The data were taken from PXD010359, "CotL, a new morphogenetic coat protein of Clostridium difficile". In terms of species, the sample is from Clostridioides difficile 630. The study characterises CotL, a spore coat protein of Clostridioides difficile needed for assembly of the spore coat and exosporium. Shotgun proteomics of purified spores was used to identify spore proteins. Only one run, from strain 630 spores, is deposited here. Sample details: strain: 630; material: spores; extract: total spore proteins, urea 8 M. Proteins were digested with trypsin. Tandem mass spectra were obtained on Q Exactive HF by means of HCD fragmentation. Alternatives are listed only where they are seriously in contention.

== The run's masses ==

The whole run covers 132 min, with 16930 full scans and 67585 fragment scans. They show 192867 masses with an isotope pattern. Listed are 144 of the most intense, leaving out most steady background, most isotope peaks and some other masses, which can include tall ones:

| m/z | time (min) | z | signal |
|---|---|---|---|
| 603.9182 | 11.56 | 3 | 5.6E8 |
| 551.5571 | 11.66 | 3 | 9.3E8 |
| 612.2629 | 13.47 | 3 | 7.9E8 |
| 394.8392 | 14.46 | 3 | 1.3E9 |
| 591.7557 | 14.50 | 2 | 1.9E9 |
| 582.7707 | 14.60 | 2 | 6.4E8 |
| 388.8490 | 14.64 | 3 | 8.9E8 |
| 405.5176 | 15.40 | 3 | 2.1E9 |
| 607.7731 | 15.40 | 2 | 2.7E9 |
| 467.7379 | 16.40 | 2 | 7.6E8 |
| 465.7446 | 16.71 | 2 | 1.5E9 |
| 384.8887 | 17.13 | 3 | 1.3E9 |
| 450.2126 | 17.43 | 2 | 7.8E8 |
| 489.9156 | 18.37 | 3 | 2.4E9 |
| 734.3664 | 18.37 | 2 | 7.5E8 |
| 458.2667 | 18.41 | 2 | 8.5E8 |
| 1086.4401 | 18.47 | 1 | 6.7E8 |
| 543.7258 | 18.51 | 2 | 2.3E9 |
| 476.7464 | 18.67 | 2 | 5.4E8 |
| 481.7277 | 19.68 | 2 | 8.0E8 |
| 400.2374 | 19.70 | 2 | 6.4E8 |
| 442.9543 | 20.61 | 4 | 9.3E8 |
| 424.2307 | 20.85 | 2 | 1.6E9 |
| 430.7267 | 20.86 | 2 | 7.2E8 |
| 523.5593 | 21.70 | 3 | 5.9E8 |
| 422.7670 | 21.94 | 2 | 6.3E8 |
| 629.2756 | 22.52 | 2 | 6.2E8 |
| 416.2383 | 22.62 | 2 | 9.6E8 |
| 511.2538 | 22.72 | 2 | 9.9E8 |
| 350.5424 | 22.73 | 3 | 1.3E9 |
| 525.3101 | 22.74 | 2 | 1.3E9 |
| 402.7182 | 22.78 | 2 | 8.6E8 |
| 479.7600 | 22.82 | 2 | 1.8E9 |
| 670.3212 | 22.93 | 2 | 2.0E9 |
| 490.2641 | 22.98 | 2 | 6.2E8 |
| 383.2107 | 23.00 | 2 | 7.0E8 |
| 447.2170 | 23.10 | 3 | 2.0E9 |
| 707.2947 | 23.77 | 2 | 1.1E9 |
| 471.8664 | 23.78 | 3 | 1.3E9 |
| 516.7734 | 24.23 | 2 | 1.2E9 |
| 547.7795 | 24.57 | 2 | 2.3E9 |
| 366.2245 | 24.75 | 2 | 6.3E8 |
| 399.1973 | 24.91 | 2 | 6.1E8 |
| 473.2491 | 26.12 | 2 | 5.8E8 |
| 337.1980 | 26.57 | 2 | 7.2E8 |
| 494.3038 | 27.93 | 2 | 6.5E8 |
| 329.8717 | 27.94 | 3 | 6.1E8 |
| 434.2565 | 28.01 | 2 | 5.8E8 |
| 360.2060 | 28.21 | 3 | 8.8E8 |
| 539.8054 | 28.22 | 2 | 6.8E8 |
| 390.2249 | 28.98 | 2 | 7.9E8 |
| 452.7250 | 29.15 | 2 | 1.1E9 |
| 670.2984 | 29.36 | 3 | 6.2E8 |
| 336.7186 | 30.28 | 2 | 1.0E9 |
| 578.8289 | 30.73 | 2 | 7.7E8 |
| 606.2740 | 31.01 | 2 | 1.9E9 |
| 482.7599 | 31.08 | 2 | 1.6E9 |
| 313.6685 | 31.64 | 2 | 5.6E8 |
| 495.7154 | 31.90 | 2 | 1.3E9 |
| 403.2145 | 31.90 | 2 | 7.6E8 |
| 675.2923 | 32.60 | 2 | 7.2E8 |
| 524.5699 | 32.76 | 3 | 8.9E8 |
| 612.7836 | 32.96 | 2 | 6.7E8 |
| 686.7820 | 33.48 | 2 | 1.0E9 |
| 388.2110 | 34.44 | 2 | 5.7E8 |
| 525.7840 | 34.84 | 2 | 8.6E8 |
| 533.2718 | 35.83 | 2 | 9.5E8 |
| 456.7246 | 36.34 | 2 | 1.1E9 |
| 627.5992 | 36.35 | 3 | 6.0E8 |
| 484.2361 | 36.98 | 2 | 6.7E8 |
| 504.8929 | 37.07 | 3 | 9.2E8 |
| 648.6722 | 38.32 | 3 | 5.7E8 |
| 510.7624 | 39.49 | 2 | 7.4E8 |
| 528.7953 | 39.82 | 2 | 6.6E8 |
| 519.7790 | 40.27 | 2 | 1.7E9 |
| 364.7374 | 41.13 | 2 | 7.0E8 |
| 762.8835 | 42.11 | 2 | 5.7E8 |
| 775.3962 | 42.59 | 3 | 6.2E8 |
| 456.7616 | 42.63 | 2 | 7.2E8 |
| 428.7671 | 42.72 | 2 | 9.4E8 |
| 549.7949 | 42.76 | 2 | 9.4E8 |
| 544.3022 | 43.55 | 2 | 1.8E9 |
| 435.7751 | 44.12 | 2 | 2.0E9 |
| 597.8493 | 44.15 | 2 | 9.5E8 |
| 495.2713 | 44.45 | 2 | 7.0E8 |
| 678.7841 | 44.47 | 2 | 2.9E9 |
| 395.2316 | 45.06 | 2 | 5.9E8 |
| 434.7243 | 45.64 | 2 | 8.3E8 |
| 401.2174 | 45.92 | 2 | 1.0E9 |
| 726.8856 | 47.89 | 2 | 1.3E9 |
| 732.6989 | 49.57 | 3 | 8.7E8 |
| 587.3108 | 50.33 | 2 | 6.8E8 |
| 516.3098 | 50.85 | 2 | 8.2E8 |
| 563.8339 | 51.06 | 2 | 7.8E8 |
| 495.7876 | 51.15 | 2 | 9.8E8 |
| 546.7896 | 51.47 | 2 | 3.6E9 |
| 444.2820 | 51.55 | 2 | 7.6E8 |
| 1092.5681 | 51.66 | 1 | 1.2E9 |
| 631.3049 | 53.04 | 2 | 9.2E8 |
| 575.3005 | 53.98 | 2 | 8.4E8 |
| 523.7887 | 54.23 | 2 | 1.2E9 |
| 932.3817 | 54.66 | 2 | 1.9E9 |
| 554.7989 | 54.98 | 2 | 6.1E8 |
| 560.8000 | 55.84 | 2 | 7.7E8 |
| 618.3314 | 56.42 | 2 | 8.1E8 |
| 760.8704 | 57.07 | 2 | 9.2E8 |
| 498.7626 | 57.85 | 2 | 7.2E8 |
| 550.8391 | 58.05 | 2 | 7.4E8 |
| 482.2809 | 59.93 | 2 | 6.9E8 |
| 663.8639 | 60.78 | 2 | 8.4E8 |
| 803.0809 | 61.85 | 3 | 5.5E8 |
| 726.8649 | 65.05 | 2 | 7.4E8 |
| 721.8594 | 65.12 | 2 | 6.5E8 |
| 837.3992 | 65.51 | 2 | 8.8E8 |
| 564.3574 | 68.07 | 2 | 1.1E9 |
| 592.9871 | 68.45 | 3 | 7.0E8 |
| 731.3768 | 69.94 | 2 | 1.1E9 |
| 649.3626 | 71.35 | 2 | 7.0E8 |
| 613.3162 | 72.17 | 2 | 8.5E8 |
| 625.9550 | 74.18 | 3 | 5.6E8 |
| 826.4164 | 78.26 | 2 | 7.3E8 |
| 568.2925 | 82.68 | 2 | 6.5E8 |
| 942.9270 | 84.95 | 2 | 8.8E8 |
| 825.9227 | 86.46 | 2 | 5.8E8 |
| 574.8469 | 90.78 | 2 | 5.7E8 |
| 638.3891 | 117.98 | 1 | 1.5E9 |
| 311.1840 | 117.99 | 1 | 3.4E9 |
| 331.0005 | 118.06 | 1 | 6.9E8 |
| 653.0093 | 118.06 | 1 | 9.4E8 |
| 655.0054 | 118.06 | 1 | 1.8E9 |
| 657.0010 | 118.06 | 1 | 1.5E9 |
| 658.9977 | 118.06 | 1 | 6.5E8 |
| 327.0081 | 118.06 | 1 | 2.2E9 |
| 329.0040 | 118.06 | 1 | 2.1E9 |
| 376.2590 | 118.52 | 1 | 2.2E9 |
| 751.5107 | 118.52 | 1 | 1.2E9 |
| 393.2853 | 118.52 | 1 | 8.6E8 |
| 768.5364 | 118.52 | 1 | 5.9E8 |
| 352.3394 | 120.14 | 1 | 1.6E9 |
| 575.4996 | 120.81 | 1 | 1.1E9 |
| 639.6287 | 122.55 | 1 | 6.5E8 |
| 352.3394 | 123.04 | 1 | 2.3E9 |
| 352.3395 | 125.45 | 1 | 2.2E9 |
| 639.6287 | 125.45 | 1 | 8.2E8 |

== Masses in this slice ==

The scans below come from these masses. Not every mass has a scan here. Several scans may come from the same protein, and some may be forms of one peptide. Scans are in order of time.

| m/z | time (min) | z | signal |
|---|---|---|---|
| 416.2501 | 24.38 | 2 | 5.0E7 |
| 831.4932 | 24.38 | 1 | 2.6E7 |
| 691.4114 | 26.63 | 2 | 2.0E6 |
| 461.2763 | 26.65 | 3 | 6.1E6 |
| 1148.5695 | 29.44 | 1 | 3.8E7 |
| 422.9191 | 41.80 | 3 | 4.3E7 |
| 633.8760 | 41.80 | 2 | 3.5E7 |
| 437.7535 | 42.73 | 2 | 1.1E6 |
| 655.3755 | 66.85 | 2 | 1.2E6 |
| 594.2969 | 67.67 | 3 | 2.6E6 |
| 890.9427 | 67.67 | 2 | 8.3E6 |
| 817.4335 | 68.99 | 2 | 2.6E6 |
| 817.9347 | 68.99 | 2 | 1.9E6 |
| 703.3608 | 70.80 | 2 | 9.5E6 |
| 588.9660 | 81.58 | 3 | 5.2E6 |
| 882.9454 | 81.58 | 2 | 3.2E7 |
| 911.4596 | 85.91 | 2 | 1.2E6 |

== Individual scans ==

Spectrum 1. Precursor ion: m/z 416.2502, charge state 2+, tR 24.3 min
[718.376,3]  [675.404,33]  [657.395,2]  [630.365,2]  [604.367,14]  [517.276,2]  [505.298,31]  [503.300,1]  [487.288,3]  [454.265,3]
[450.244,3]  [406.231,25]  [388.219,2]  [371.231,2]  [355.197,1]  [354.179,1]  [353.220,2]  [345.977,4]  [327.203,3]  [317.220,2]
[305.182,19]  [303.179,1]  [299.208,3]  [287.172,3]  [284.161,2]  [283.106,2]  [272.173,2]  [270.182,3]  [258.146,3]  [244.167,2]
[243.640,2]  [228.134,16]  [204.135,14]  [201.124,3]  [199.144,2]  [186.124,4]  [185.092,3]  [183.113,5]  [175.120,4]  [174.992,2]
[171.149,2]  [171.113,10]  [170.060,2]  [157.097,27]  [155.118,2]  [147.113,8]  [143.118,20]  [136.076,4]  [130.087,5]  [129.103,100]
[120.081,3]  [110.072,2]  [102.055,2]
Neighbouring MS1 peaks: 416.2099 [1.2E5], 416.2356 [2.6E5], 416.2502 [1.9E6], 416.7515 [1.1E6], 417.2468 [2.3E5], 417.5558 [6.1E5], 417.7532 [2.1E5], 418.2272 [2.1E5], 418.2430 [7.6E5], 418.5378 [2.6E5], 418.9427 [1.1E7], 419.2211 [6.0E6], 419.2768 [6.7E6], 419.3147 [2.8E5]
Proposed peptide: GVAVVTTGK
Confidence: 0.99
Could also be: none close
Protein: Glycine reductase complex component B subunits alpha and beta (Selenoprotein PB alpha/beta) (grdE, Q185M5)
Fragment ions: y1 +K = 147.113, y2 +G = 204.135, y3 +T = 305.182, y4 +T = 406.231, y5 +V = 505.298, y6 +V = 604.367, y7 +A = 675.404, b2 +GV = 157.097, b3 +A = 228.134, b4 +V = 327.203, y1-NH3 = 130.087, y2-H2O = 186.124, y3-H2O = 287.172, y4-H2O = 388.219, y5-H2O = 487.288, y7-H2O = 657.395, a2 = 129.103, a4 = 299.208, internal VA-CO = 143.118, internal VA = 171.113, internal VV-CO = 171.149, internal VT-H2O = 183.113, internal VV = 199.144, internal VT = 201.124, internal VAV = 270.182, internal AVVT = 371.231

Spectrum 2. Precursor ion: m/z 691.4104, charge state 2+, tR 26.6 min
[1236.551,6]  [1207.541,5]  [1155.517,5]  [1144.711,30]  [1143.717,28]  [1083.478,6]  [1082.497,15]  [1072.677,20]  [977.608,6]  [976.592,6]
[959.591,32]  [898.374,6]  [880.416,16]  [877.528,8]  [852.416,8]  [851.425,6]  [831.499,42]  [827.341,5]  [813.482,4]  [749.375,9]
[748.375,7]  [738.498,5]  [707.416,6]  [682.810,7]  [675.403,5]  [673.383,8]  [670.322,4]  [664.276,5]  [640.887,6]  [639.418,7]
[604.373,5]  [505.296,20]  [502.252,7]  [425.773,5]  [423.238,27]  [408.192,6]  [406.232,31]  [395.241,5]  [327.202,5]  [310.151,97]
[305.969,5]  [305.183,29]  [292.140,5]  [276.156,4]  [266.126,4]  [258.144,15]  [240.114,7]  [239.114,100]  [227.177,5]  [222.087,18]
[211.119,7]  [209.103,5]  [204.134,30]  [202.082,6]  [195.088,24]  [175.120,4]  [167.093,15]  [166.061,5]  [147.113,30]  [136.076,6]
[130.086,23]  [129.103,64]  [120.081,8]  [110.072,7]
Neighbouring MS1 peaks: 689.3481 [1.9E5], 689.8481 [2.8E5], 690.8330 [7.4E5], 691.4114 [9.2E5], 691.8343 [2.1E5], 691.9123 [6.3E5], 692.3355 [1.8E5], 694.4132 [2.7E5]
Against scan 1, this peptide measures about 550.32 Da heavier. The peaks in common include that scan's y1, y2, y3, y4, y5, y6 and y7. Moved by the same mass: scan 1's b2 to 707.416 (b7 here), b4 to 877.528 (b9 here).
Proposed peptide: THALKGVAVVTTGK
Confidence: 0.99
Could also be: none close
Protein: Glycine reductase complex component B subunits alpha and beta (Selenoprotein PB alpha/beta) (grdE, Q185M5)
Fragment ions: y1 +K = 147.113, y2 +G = 204.134, y3 +T = 305.183, y4 +T = 406.232, y5 +V = 505.296, y6 +V = 604.373, y7 +A = 675.403, y9 +GV = 831.499, y10 +K = 959.591, y11 +L = 1072.677, y12 +A = 1143.717, y13(2+) +H = 640.887, b2 +TH = 239.114, b3 +A = 310.151, b4 +L = 423.238, b7 +KGV = 707.416, b9 +AV = 877.528, b10 +V = 976.592, y1-H2O = 129.103, y1-NH3 = 130.086, y9-H2O = 813.482, b3-H2O = 292.140, a2 = 211.119, a4 = 395.241, internal HA = 209.103, internal GVAV = 327.202, imm. H = 110.072, y12 isotope = 1144.711

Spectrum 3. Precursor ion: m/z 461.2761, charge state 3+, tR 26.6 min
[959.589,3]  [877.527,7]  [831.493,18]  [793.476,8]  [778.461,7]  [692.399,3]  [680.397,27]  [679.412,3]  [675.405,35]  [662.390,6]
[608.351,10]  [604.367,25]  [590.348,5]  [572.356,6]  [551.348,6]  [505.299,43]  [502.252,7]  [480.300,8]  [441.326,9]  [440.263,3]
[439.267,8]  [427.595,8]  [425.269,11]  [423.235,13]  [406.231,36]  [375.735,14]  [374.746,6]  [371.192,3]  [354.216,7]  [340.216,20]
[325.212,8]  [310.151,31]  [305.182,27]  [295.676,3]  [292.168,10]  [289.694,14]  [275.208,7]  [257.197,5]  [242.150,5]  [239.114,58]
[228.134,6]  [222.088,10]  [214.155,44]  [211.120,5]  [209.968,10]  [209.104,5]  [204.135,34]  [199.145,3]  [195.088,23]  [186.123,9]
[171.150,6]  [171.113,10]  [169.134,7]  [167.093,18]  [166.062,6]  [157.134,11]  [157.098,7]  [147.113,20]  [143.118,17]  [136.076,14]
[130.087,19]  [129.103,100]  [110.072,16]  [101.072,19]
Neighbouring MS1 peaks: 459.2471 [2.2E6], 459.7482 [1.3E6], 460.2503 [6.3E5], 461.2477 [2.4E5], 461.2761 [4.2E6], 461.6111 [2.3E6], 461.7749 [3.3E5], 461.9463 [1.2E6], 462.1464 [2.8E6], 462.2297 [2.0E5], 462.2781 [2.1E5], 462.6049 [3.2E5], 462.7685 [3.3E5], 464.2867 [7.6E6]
The same neutral mass as scan 2, in a different charge state and at about the same time. The peaks in common include that scan's y2, y3, y4, y5, y6, y7, y9 and y10.
Proposed peptide: THALKGVAVVTTGK
Confidence: 0.99
Could also be: none close
Protein: Glycine reductase complex component B subunits alpha and beta (Selenoprotein PB alpha/beta) (grdE, Q185M5)
Fragment ions: y1 +K = 147.113, y2 +G = 204.135, y3 +T = 305.182, y4 +T = 406.231, y5 +V = 505.299, y6 +V = 604.367, y7 +A = 675.405, y9 +GV = 831.493, y10 +K = 959.589, y10(2+) = 480.300, y12(2+) +AL = 572.356, y13(3+) +H = 427.595, b2 +TH = 239.114, b3 +A = 310.151, b4 +L = 423.235, b6 +KG = 608.351, b7(2+) +V = 354.216, b8 +A = 778.461, b9 +V = 877.527, b9(2+) = 439.267, y1-H2O = 129.103, y1-NH3 = 130.087, y2-H2O = 186.123, b6-H2O = 590.348, b6-H2O(2+) = 295.676, a2 = 211.120, internal VA-CO = 143.118, internal GV = 157.098, internal VA = 171.113, internal VV-CO = 171.150, internal VV = 199.145, internal HA = 209.104, internal GVA = 228.134, imm. H = 110.072

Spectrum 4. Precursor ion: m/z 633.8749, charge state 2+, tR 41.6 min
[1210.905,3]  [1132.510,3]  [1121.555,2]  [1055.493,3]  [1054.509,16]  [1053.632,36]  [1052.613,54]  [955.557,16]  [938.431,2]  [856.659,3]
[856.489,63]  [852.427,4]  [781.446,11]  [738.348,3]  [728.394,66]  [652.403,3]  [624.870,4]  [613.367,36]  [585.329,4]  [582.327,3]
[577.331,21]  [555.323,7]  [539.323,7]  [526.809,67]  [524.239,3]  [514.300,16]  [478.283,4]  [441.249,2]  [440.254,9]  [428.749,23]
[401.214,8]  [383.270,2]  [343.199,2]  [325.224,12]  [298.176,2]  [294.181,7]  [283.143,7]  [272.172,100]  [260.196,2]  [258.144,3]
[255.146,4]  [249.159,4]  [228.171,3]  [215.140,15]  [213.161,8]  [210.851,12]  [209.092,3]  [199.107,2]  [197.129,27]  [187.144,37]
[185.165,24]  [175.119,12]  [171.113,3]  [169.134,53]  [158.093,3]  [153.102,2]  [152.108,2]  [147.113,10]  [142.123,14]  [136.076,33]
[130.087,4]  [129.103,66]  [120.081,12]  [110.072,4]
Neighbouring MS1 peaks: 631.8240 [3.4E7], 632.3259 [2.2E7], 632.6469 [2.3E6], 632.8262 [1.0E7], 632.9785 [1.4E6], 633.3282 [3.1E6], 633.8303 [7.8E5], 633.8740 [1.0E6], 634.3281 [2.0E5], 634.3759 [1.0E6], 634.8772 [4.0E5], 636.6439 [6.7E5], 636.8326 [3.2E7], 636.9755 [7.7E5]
Proposed peptide: ITPVKDVIEPR
Confidence: 0.99
Could also be: none close
Protein: Glycine reductase complex component B subunits alpha and beta (Selenoprotein PB alpha/beta) (grdE, Q185M5)
Fragment ions: y1 +R = 175.119, y2 +P = 272.172, y3 +E = 401.214, y4 +I = 514.300, y5 +V = 613.367, y6 +D = 728.394, y7 +K = 856.489, y7(2+) = 428.749, y8 +V = 955.557, y8(2+) = 478.283, y9 +P = 1052.613, y9(2+) = 526.809, y10(2+) +T = 577.331, b2 +IT = 215.140, y1-NH3 = 158.093, y2-NH3 = 255.146, b2-H2O = 197.129, b3-H2O = 294.181, a2 = 187.144, precursor-H2O(2+) = 624.870, internal TP-CO = 171.113, internal VI-CO = 185.165, internal TP = 199.107, internal VI = 213.161, internal VK = 228.171, internal TPV = 298.176, internal PVK = 325.224, internal VKD = 343.199, internal PVKD = 440.254, internal PVKDV = 539.323, internal PVKDVI = 652.403

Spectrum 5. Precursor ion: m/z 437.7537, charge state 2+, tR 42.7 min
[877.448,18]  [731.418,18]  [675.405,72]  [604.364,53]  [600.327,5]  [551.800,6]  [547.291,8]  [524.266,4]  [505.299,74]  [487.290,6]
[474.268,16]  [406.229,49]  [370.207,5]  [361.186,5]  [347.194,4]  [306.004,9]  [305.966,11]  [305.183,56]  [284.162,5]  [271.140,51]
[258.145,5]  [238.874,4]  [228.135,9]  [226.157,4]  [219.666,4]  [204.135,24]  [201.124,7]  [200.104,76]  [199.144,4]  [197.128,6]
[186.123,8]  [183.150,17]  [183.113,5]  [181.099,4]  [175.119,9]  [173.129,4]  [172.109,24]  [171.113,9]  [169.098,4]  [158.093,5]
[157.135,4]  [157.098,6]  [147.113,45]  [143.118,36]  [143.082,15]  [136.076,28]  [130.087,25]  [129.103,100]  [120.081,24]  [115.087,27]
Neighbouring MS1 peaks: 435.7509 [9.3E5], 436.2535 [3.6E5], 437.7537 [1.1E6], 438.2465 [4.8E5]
Compared with scan 1, this peptide measures about 43.01 Da heavier. The peaks in common include that scan's y1, y2, y3, y4, y5, y6 and y7. Moved by the same mass: scan 1's b2 to 200.104, b3 to 271.140, b4 to 370.207.
Proposed peptide: [+43.0058]-GVAVVTTGK
Confidence: 0.90
Could also be: none close
Protein: Glycine reductase complex component B subunits alpha and beta (Selenoprotein PB alpha/beta) (grdE, Q185M5)
Fragment ions: y1 +K = 147.113, y2 +G = 204.135, y3 +T = 305.183, y4 +T = 406.229, y5 +V = 505.299, y6 +V = 604.364, y7 +A = 675.405, b2 +[+43.0058]-GV = 200.104, b3 +A = 271.140, b4 +V = 370.207, y1-H2O = 129.103, y1-NH3 = 130.087, y2-H2O = 186.123, y5-H2O = 487.290, a2 = 172.109, internal VA-CO = 143.118, internal VA = 171.113, internal VT-CO = 173.129, internal VT-H2O = 183.113, internal VV = 199.144, internal VT = 201.124

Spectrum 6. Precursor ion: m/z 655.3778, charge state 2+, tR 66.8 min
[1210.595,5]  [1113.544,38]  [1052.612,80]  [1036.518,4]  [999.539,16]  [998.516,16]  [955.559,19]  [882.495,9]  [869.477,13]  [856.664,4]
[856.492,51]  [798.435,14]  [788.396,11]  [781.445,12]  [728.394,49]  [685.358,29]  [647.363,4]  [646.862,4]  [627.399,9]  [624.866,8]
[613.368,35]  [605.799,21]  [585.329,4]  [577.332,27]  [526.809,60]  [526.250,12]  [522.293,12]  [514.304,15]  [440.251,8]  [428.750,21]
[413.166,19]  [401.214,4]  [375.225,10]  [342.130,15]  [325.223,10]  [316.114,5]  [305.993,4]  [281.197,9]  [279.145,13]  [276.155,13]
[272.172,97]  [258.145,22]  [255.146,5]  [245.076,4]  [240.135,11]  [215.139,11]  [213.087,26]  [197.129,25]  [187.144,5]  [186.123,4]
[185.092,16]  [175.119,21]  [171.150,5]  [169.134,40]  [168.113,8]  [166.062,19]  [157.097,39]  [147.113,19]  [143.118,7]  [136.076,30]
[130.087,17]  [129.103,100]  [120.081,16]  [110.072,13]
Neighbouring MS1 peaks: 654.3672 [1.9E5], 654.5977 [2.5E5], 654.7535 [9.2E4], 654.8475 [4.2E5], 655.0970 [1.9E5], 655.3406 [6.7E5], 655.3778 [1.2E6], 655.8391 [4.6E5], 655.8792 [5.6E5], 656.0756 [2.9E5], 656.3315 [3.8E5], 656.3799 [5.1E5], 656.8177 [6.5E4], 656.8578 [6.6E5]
Compared with scan 4, this peptide measures about 43.01 Da heavier. Recurring here: that scan's y5, y6, y7, y7(2+), y8, y9, y9(2+) and y10(2+). Moved by the same mass: that scan's b2 to 258.145.
Proposed peptide: [+43.0058]-ITPVKDVIEPR
Confidence: 0.90
Could also be: none close
Protein: Glycine reductase complex component B subunits alpha and beta (Selenoprotein PB alpha/beta) (grdE, Q185M5)
Fragment ions: y1 +R = 175.119, y2 +P = 272.172, y3 +E = 401.214, y4 +I = 514.304, y5 +V = 613.368, y6 +D = 728.394, y7 +K = 856.492, y7(2+) = 428.750, y8 +V = 955.559, y9 +P = 1052.612, y9(2+) = 526.809, y10(2+) +T = 577.332, b1 +[+43.0058]-I = 157.097, b2 +T = 258.145, y2-NH3 = 255.146, b2-H2O = 240.135, a1 = 129.103, precursor-NH3(2+) = 646.862, internal PV-CO = 169.134, internal PV = 197.129, internal PVK = 325.223, internal PVKD = 440.251, precursor-NH3(2+) isotope = 647.363

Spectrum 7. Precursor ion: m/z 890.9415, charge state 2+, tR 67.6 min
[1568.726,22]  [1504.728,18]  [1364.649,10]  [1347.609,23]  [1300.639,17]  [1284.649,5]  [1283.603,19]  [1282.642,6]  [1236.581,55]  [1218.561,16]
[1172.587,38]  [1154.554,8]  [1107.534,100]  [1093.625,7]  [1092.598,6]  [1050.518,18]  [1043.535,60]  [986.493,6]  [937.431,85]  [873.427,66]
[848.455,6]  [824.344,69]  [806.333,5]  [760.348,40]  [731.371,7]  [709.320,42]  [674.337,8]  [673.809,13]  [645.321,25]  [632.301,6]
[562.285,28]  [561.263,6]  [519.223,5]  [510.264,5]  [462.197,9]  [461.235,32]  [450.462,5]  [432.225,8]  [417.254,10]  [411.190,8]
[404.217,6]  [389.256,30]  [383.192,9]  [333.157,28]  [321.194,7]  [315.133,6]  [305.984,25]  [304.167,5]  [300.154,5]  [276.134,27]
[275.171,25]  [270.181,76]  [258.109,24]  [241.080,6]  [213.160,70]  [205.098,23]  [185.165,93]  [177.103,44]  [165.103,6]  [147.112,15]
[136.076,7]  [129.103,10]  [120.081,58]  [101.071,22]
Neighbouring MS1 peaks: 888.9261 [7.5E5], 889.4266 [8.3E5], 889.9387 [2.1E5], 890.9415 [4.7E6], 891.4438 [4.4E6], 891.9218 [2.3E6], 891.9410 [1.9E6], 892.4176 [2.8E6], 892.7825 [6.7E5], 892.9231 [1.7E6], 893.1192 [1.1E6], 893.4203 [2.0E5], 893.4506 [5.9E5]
Proposed peptide: IVGFQEGIIDM[+15.9949]TGEGAK
Confidence: 0.99
Could also be: none close
Protein: Glycine reductase complex component B subunits alpha and beta (Selenoprotein PB alpha/beta) (grdE, Q185M5)
Fragment ions: y1 +K = 147.112, y3 +GA = 275.171, y4 +E = 404.217, y5 +G = 461.235, y6 +T = 562.285, y7 +M[+15.9949] = 709.320, y8 +D = 824.344, y9 +I = 937.431, y10 +I = 1050.518, y11 +G = 1107.534, y12 +E = 1236.581, y13 +Q = 1364.649, y15 +GF = 1568.726, b2 +IV = 213.160, b3 +G = 270.181, b4 +F = 417.254, b7 +QEG = 731.371, y1-H2O = 129.103, y7-CH4SO = 645.321, y8-CH4SO = 760.348, y8-H2O = 806.333, y9-CH4SO = 873.427, y11-CH4SO = 1043.535, y12-CH4SO = 1172.587, y12-H2O = 1218.561, y13-CH4SO = 1300.639, y13-NH3 = 1347.609, y13-H2O(2+) = 673.809, y15-CH4SO = 1504.728, a2 = 185.165, a4 = 389.256, internal GF-CO = 177.103, internal GF = 205.098, internal QE = 258.109, internal FQ = 276.134, internal EGI = 300.154, internal VGF = 304.167, internal QEG = 315.133, internal GFQ = 333.157, internal VGFQ = 432.225, internal GFQE = 462.197, imm. Q = 101.071, imm. F = 120.081

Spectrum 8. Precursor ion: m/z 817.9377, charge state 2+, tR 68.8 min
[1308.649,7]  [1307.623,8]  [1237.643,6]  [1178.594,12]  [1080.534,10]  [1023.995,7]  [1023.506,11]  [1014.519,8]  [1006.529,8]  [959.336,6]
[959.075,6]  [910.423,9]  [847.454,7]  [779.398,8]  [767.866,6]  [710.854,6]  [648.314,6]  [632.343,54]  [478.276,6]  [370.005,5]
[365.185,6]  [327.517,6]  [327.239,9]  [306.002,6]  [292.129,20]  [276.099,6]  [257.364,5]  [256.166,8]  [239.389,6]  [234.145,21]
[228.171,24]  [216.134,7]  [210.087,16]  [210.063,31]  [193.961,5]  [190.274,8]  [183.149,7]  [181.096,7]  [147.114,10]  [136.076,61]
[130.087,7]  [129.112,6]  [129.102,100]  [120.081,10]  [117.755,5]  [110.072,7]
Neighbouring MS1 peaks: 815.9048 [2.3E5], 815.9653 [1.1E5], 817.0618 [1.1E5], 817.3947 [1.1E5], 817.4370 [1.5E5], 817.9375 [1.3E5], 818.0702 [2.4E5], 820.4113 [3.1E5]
Proposed peptide: VKVEGN[+0.9840]GGIFPGIMSK selected as M+1
Confidence: 0.90
Could also be: none close
Protein: Glycine reductase complex component B subunits alpha and beta (Selenoprotein PB alpha/beta) (grdE, Q185M5)
Fragment ions: y1 +K = 147.114, y2 +S = 234.145, y3 +M = 365.185, y4 +I = 478.276, y6 +PG = 632.343, y7 +F = 779.398, y10 +GGI = 1006.529, y12 +GN[+0.9840] = 1178.594, y13 +E = 1307.623, b2 +VK = 228.171, b3 +V = 327.239, y1-H2O = 129.102, y1-NH3 = 130.087, y2-H2O = 216.134, imm. F = 120.081

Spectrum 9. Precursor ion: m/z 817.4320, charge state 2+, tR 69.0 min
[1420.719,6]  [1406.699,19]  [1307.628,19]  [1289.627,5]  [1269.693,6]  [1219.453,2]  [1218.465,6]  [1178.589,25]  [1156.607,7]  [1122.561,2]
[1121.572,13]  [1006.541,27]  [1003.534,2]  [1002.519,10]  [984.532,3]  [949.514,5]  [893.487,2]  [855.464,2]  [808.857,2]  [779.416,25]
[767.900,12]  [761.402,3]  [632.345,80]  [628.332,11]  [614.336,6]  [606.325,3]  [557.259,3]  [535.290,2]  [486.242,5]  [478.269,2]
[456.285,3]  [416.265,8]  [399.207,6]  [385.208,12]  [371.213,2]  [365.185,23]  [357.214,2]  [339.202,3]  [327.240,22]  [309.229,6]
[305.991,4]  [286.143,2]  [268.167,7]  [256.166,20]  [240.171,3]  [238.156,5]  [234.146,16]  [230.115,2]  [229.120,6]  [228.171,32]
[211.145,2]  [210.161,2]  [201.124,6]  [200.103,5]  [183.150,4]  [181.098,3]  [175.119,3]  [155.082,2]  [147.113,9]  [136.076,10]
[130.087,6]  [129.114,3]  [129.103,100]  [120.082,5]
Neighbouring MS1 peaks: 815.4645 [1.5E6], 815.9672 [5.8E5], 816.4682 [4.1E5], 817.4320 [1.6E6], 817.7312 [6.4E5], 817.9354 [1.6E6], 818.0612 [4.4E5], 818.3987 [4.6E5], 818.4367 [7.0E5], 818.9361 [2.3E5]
Proposed peptide: VKVEGN[+0.9840]GGIFPGIMSK
Confidence: 0.99
Could also be: none close
Protein: Glycine reductase complex component B subunits alpha and beta (Selenoprotein PB alpha/beta) (grdE, Q185M5)
Fragment ions: y1 +K = 147.113, y2 +S = 234.146, y3 +M = 365.185, y4 +I = 478.269, y5 +G = 535.290, y6 +P = 632.345, y7 +F = 779.416, y9 +GI = 949.514, y10 +G = 1006.541, y11 +N[+0.9840] = 1121.572, y12 +G = 1178.589, y13 +E = 1307.628, y14 +V = 1406.699, y15(2+) +K = 767.900, b2 +VK = 228.171, b3 +V = 327.240, b4 +E = 456.285, b6 +GN[+0.9840] = 628.332, b9 +GGI = 855.464, b10 +F = 1002.519, b12 +PG = 1156.607, b13 +I = 1269.693, y1-H2O = 129.103, y1-NH3 = 130.087, y6-H2O = 614.336, y7-H2O = 761.402, y13-H2O = 1289.627, b2-H2O = 210.161, b2-NH3 = 211.145, b3-H2O = 309.229, b10-H2O = 984.532, internal PG = 155.082, internal VE-CO = 201.124, internal VE = 229.120, internal PGI = 268.167, internal VEG = 286.143, internal KVE-H2O = 339.202, internal KVE = 357.214, internal PGIM = 399.207, internal PGIMS = 486.242, imm. F = 120.082

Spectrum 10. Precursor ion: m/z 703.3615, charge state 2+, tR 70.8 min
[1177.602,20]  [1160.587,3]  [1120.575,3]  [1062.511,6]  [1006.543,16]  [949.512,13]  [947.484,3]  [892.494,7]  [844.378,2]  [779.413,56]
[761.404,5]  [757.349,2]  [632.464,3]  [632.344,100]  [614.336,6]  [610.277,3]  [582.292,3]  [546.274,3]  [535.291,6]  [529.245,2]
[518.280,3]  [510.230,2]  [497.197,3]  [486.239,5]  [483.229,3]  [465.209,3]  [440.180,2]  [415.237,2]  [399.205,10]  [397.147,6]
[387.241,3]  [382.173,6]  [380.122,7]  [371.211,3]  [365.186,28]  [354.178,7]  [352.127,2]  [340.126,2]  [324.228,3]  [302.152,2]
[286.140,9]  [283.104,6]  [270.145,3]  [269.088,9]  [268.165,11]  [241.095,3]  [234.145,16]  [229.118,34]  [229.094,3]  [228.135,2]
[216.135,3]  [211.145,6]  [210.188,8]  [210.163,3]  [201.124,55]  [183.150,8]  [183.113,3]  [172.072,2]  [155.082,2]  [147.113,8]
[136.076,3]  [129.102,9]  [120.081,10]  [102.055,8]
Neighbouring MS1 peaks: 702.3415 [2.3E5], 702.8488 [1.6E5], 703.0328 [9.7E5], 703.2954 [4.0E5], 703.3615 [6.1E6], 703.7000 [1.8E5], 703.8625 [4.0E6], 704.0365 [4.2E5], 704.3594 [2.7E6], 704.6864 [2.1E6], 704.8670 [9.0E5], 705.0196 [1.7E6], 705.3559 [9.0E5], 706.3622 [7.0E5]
Compared with scan 9, this peptide measures about 228.14 Da lighter. Shared peaks include that scan's y1, y2, y3, y5, y6, y7, y9 and y10.
Proposed peptide: VEGNGGIFPGIMSK
Confidence: 0.99
Could also be: none close
Protein: Glycine reductase complex component B subunits alpha and beta (Selenoprotein PB alpha/beta) (grdE, Q185M5)
Fragment ions: y1 +K = 147.113, y2 +S = 234.145, y3 +M = 365.186, y5 +GI = 535.291, y6 +P = 632.344, y7 +F = 779.413, y8 +I = 892.494, y9 +G = 949.512, y10 +G = 1006.543, y11 +N = 1120.575, y12 +G = 1177.602, b2 +VE = 229.118, b3 +G = 286.140, y1-H2O = 129.102, y2-H2O = 216.135, y6-H2O = 614.336, y7-H2O = 761.404, y12-NH3 = 1160.587, b4-H2O = 382.173, b5-NH3 = 440.180, b6-NH3 = 497.197, b8-NH3 = 757.349, a2 = 201.124, internal PG = 155.082, internal GN = 172.072, internal GGI = 228.135, internal GNG = 229.094, internal PGI = 268.165, internal FPG = 302.152, internal PGIM = 399.205, internal GIFP = 415.237, internal PGIMS = 486.239, imm. E = 102.055, imm. F = 120.081

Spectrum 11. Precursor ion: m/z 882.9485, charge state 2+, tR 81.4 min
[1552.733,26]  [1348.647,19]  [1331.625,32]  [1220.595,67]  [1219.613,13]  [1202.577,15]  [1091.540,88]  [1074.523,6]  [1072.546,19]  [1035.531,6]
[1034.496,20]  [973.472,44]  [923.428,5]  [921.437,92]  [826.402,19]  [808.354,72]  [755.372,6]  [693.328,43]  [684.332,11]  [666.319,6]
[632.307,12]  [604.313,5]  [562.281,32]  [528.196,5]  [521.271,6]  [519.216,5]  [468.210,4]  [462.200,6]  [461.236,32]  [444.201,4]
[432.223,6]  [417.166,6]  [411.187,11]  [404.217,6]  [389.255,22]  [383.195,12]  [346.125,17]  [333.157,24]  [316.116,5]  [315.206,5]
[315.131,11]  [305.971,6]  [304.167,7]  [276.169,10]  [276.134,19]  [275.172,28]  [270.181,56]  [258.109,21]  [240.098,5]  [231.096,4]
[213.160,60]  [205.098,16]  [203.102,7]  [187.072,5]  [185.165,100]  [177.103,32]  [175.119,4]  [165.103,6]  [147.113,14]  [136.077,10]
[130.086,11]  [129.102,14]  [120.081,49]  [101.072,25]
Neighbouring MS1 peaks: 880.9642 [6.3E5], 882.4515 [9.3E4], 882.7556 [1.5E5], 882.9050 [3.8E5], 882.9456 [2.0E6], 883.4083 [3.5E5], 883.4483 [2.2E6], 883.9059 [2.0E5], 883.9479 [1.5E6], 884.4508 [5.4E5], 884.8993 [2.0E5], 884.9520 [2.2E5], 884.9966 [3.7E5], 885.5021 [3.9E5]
Against scan 7, this peptide measures about 15.99 Da lighter. Shared peaks include that scan's b2, b3, y1, y3, y4, y5 and y6. Shifted by that mass: scan 7's y7 to 693.328, y8 to 808.354, y9 to 921.437, y11 to 1091.540, y12 to 1220.595.
Proposed peptide: IVGFQEGIIDMTGEGAK
Confidence: 0.99
Could also be: none close
Protein: Glycine reductase complex component B subunits alpha and beta (Selenoprotein PB alpha/beta) (grdE, Q185M5)
Fragment ions: y1 +K = 147.113, y3 +GA = 275.172, y4 +E = 404.217, y5 +G = 461.236, y6 +T = 562.281, y7 +M = 693.328, y8 +D = 808.354, y9 +I = 921.437, y11 +GI = 1091.540, y12 +E = 1220.595, y13 +Q = 1348.647, y15 +GF = 1552.733, y16(2+) +V = 826.402, b2 +IV = 213.160, b3 +G = 270.181, y1-H2O = 129.102, y1-NH3 = 130.086, y11-NH3 = 1074.523, y12-H2O = 1202.577, y13-NH3 = 1331.625, y13-NH3(2+) = 666.319, a2 = 185.165, internal GF-CO = 177.103, internal EG = 187.072, internal GF = 205.098, internal QE-H2O = 240.098, internal QE = 258.109, internal FQ = 276.134, internal VGF = 304.167, internal QEG = 315.131, internal GFQ = 333.157, internal VGFQ = 432.223, internal GFQE = 462.200, imm. Q = 101.072, imm. F = 120.081
Probably mixed in: TEDAEFVFAAYGTTSR, 2+, precursor 882.91. Ions: y1 = 175.119, b2 = 231.096, b3 = 346.125, b4 = 417.166, y5 = 521.271, y6 = 684.332, y7 = 755.372, y9 = 973.472, y10 = 1072.546, y11 = 1219.613

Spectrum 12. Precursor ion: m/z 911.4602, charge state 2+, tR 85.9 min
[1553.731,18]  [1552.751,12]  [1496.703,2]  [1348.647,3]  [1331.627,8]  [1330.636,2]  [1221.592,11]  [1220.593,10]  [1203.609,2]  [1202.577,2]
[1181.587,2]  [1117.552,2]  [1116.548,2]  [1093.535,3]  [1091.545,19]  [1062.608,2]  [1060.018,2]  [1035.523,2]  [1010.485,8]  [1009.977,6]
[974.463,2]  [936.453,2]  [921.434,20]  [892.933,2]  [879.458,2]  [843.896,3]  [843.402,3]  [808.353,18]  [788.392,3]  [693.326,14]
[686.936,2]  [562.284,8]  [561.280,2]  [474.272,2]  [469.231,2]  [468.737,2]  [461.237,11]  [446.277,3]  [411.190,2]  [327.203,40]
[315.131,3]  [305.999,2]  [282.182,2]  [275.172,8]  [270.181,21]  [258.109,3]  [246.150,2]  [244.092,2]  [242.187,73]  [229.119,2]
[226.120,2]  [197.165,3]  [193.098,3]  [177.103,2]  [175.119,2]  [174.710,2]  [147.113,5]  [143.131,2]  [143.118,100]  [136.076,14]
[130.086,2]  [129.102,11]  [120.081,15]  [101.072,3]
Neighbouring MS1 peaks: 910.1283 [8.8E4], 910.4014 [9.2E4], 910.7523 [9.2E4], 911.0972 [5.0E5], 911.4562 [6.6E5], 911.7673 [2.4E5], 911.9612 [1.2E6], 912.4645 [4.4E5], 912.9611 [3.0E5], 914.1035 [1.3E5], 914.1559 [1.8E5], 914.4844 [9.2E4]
Relative to scan 11, the neutral mass is about 57.02 Da heavier. The peaks in common include that scan's y6, y7, y8, y9, y11, y12, y13 and y15. Shifted by that mass: that scan's b2 to 270.181, b3 to 327.203.
Proposed peptide: [+57.0215]-IVGFQEGIIDMTGEGAK
Confidence: 0.75
Could also be: other - 0.25
Protein: Glycine reductase complex component B subunits alpha and beta (Selenoprotein PB alpha/beta) (grdE, Q185M5), if the peptide is right
Fragment ions: y1 +K = 147.113, y3 +GA = 275.172, y5 +GE = 461.237, y6 +T = 562.284, y7 +M = 693.326, y8 +D = 808.353, y9 +I = 921.434, y11 +GI = 1091.545, y12 +E = 1220.593, y13 +Q = 1348.647, y15 +GF = 1552.751, b2 +[+57.0215]-IV = 270.181, b3 +G = 327.203, b4 +F = 474.272, b7 +QEG = 788.392, y1-H2O = 129.102, y1-NH3 = 130.086, y12-H2O = 1202.577, y13-H2O = 1330.636, y13-NH3 = 1331.627, a1 = 143.118, a2 = 242.187, a4 = 446.277, internal ID = 229.119, internal GEG = 244.092, internal QE = 258.109, internal QEG = 315.131, imm. Q = 101.072, imm. F = 120.081, y12 isotope = 1221.592

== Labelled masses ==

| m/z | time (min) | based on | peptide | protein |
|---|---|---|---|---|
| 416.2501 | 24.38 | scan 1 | GVAVVTTGK | grdE |
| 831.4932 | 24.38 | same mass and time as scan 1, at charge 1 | GVAVVTTGK | grdE |
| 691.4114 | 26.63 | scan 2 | THALKGVAVVTTGK | grdE |
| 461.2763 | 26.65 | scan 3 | THALKGVAVVTTGK | grdE |
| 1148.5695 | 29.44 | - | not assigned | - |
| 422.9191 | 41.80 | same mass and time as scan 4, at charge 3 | ITPVKDVIEPR | grdE |
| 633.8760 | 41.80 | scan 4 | ITPVKDVIEPR | grdE |
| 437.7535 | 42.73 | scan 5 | [+43.0058]-GVAVVTTGK | grdE |
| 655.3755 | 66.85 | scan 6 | [+43.0058]-ITPVKDVIEPR | grdE |
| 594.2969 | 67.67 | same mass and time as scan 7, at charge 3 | IVGFQEGIIDM[+15.9949]TGEGAK | grdE |
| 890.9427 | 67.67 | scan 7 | IVGFQEGIIDM[+15.9949]TGEGAK | grdE |
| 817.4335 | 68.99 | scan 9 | VKVEGN[+0.9840]GGIFPGIMSK | grdE |
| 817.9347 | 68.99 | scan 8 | VKVEGN[+0.9840]GGIFPGIMSK selected as M+1 | grdE |
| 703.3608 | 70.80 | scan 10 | VEGNGGIFPGIMSK | grdE |
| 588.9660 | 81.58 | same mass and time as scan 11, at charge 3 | IVGFQEGIIDMTGEGAK | grdE |
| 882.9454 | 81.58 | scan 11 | IVGFQEGIIDMTGEGAK | grdE |
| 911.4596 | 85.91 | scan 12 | [+57.0215]-IVGFQEGIIDMTGEGAK (uncertain) | grdE, if the peptide is right |

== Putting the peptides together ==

- Scans 1, 2, 3, 4, 5, 6, 7, 8, 9, 10 and 11: 6 peptides of Glycine reductase complex component B subunits alpha and beta (Selenoprotein PB alpha/beta) (grdE, Q185M5). These scans cover residues 59-85 and 94-124 of its 428 residues. Scan 12 may belong here too.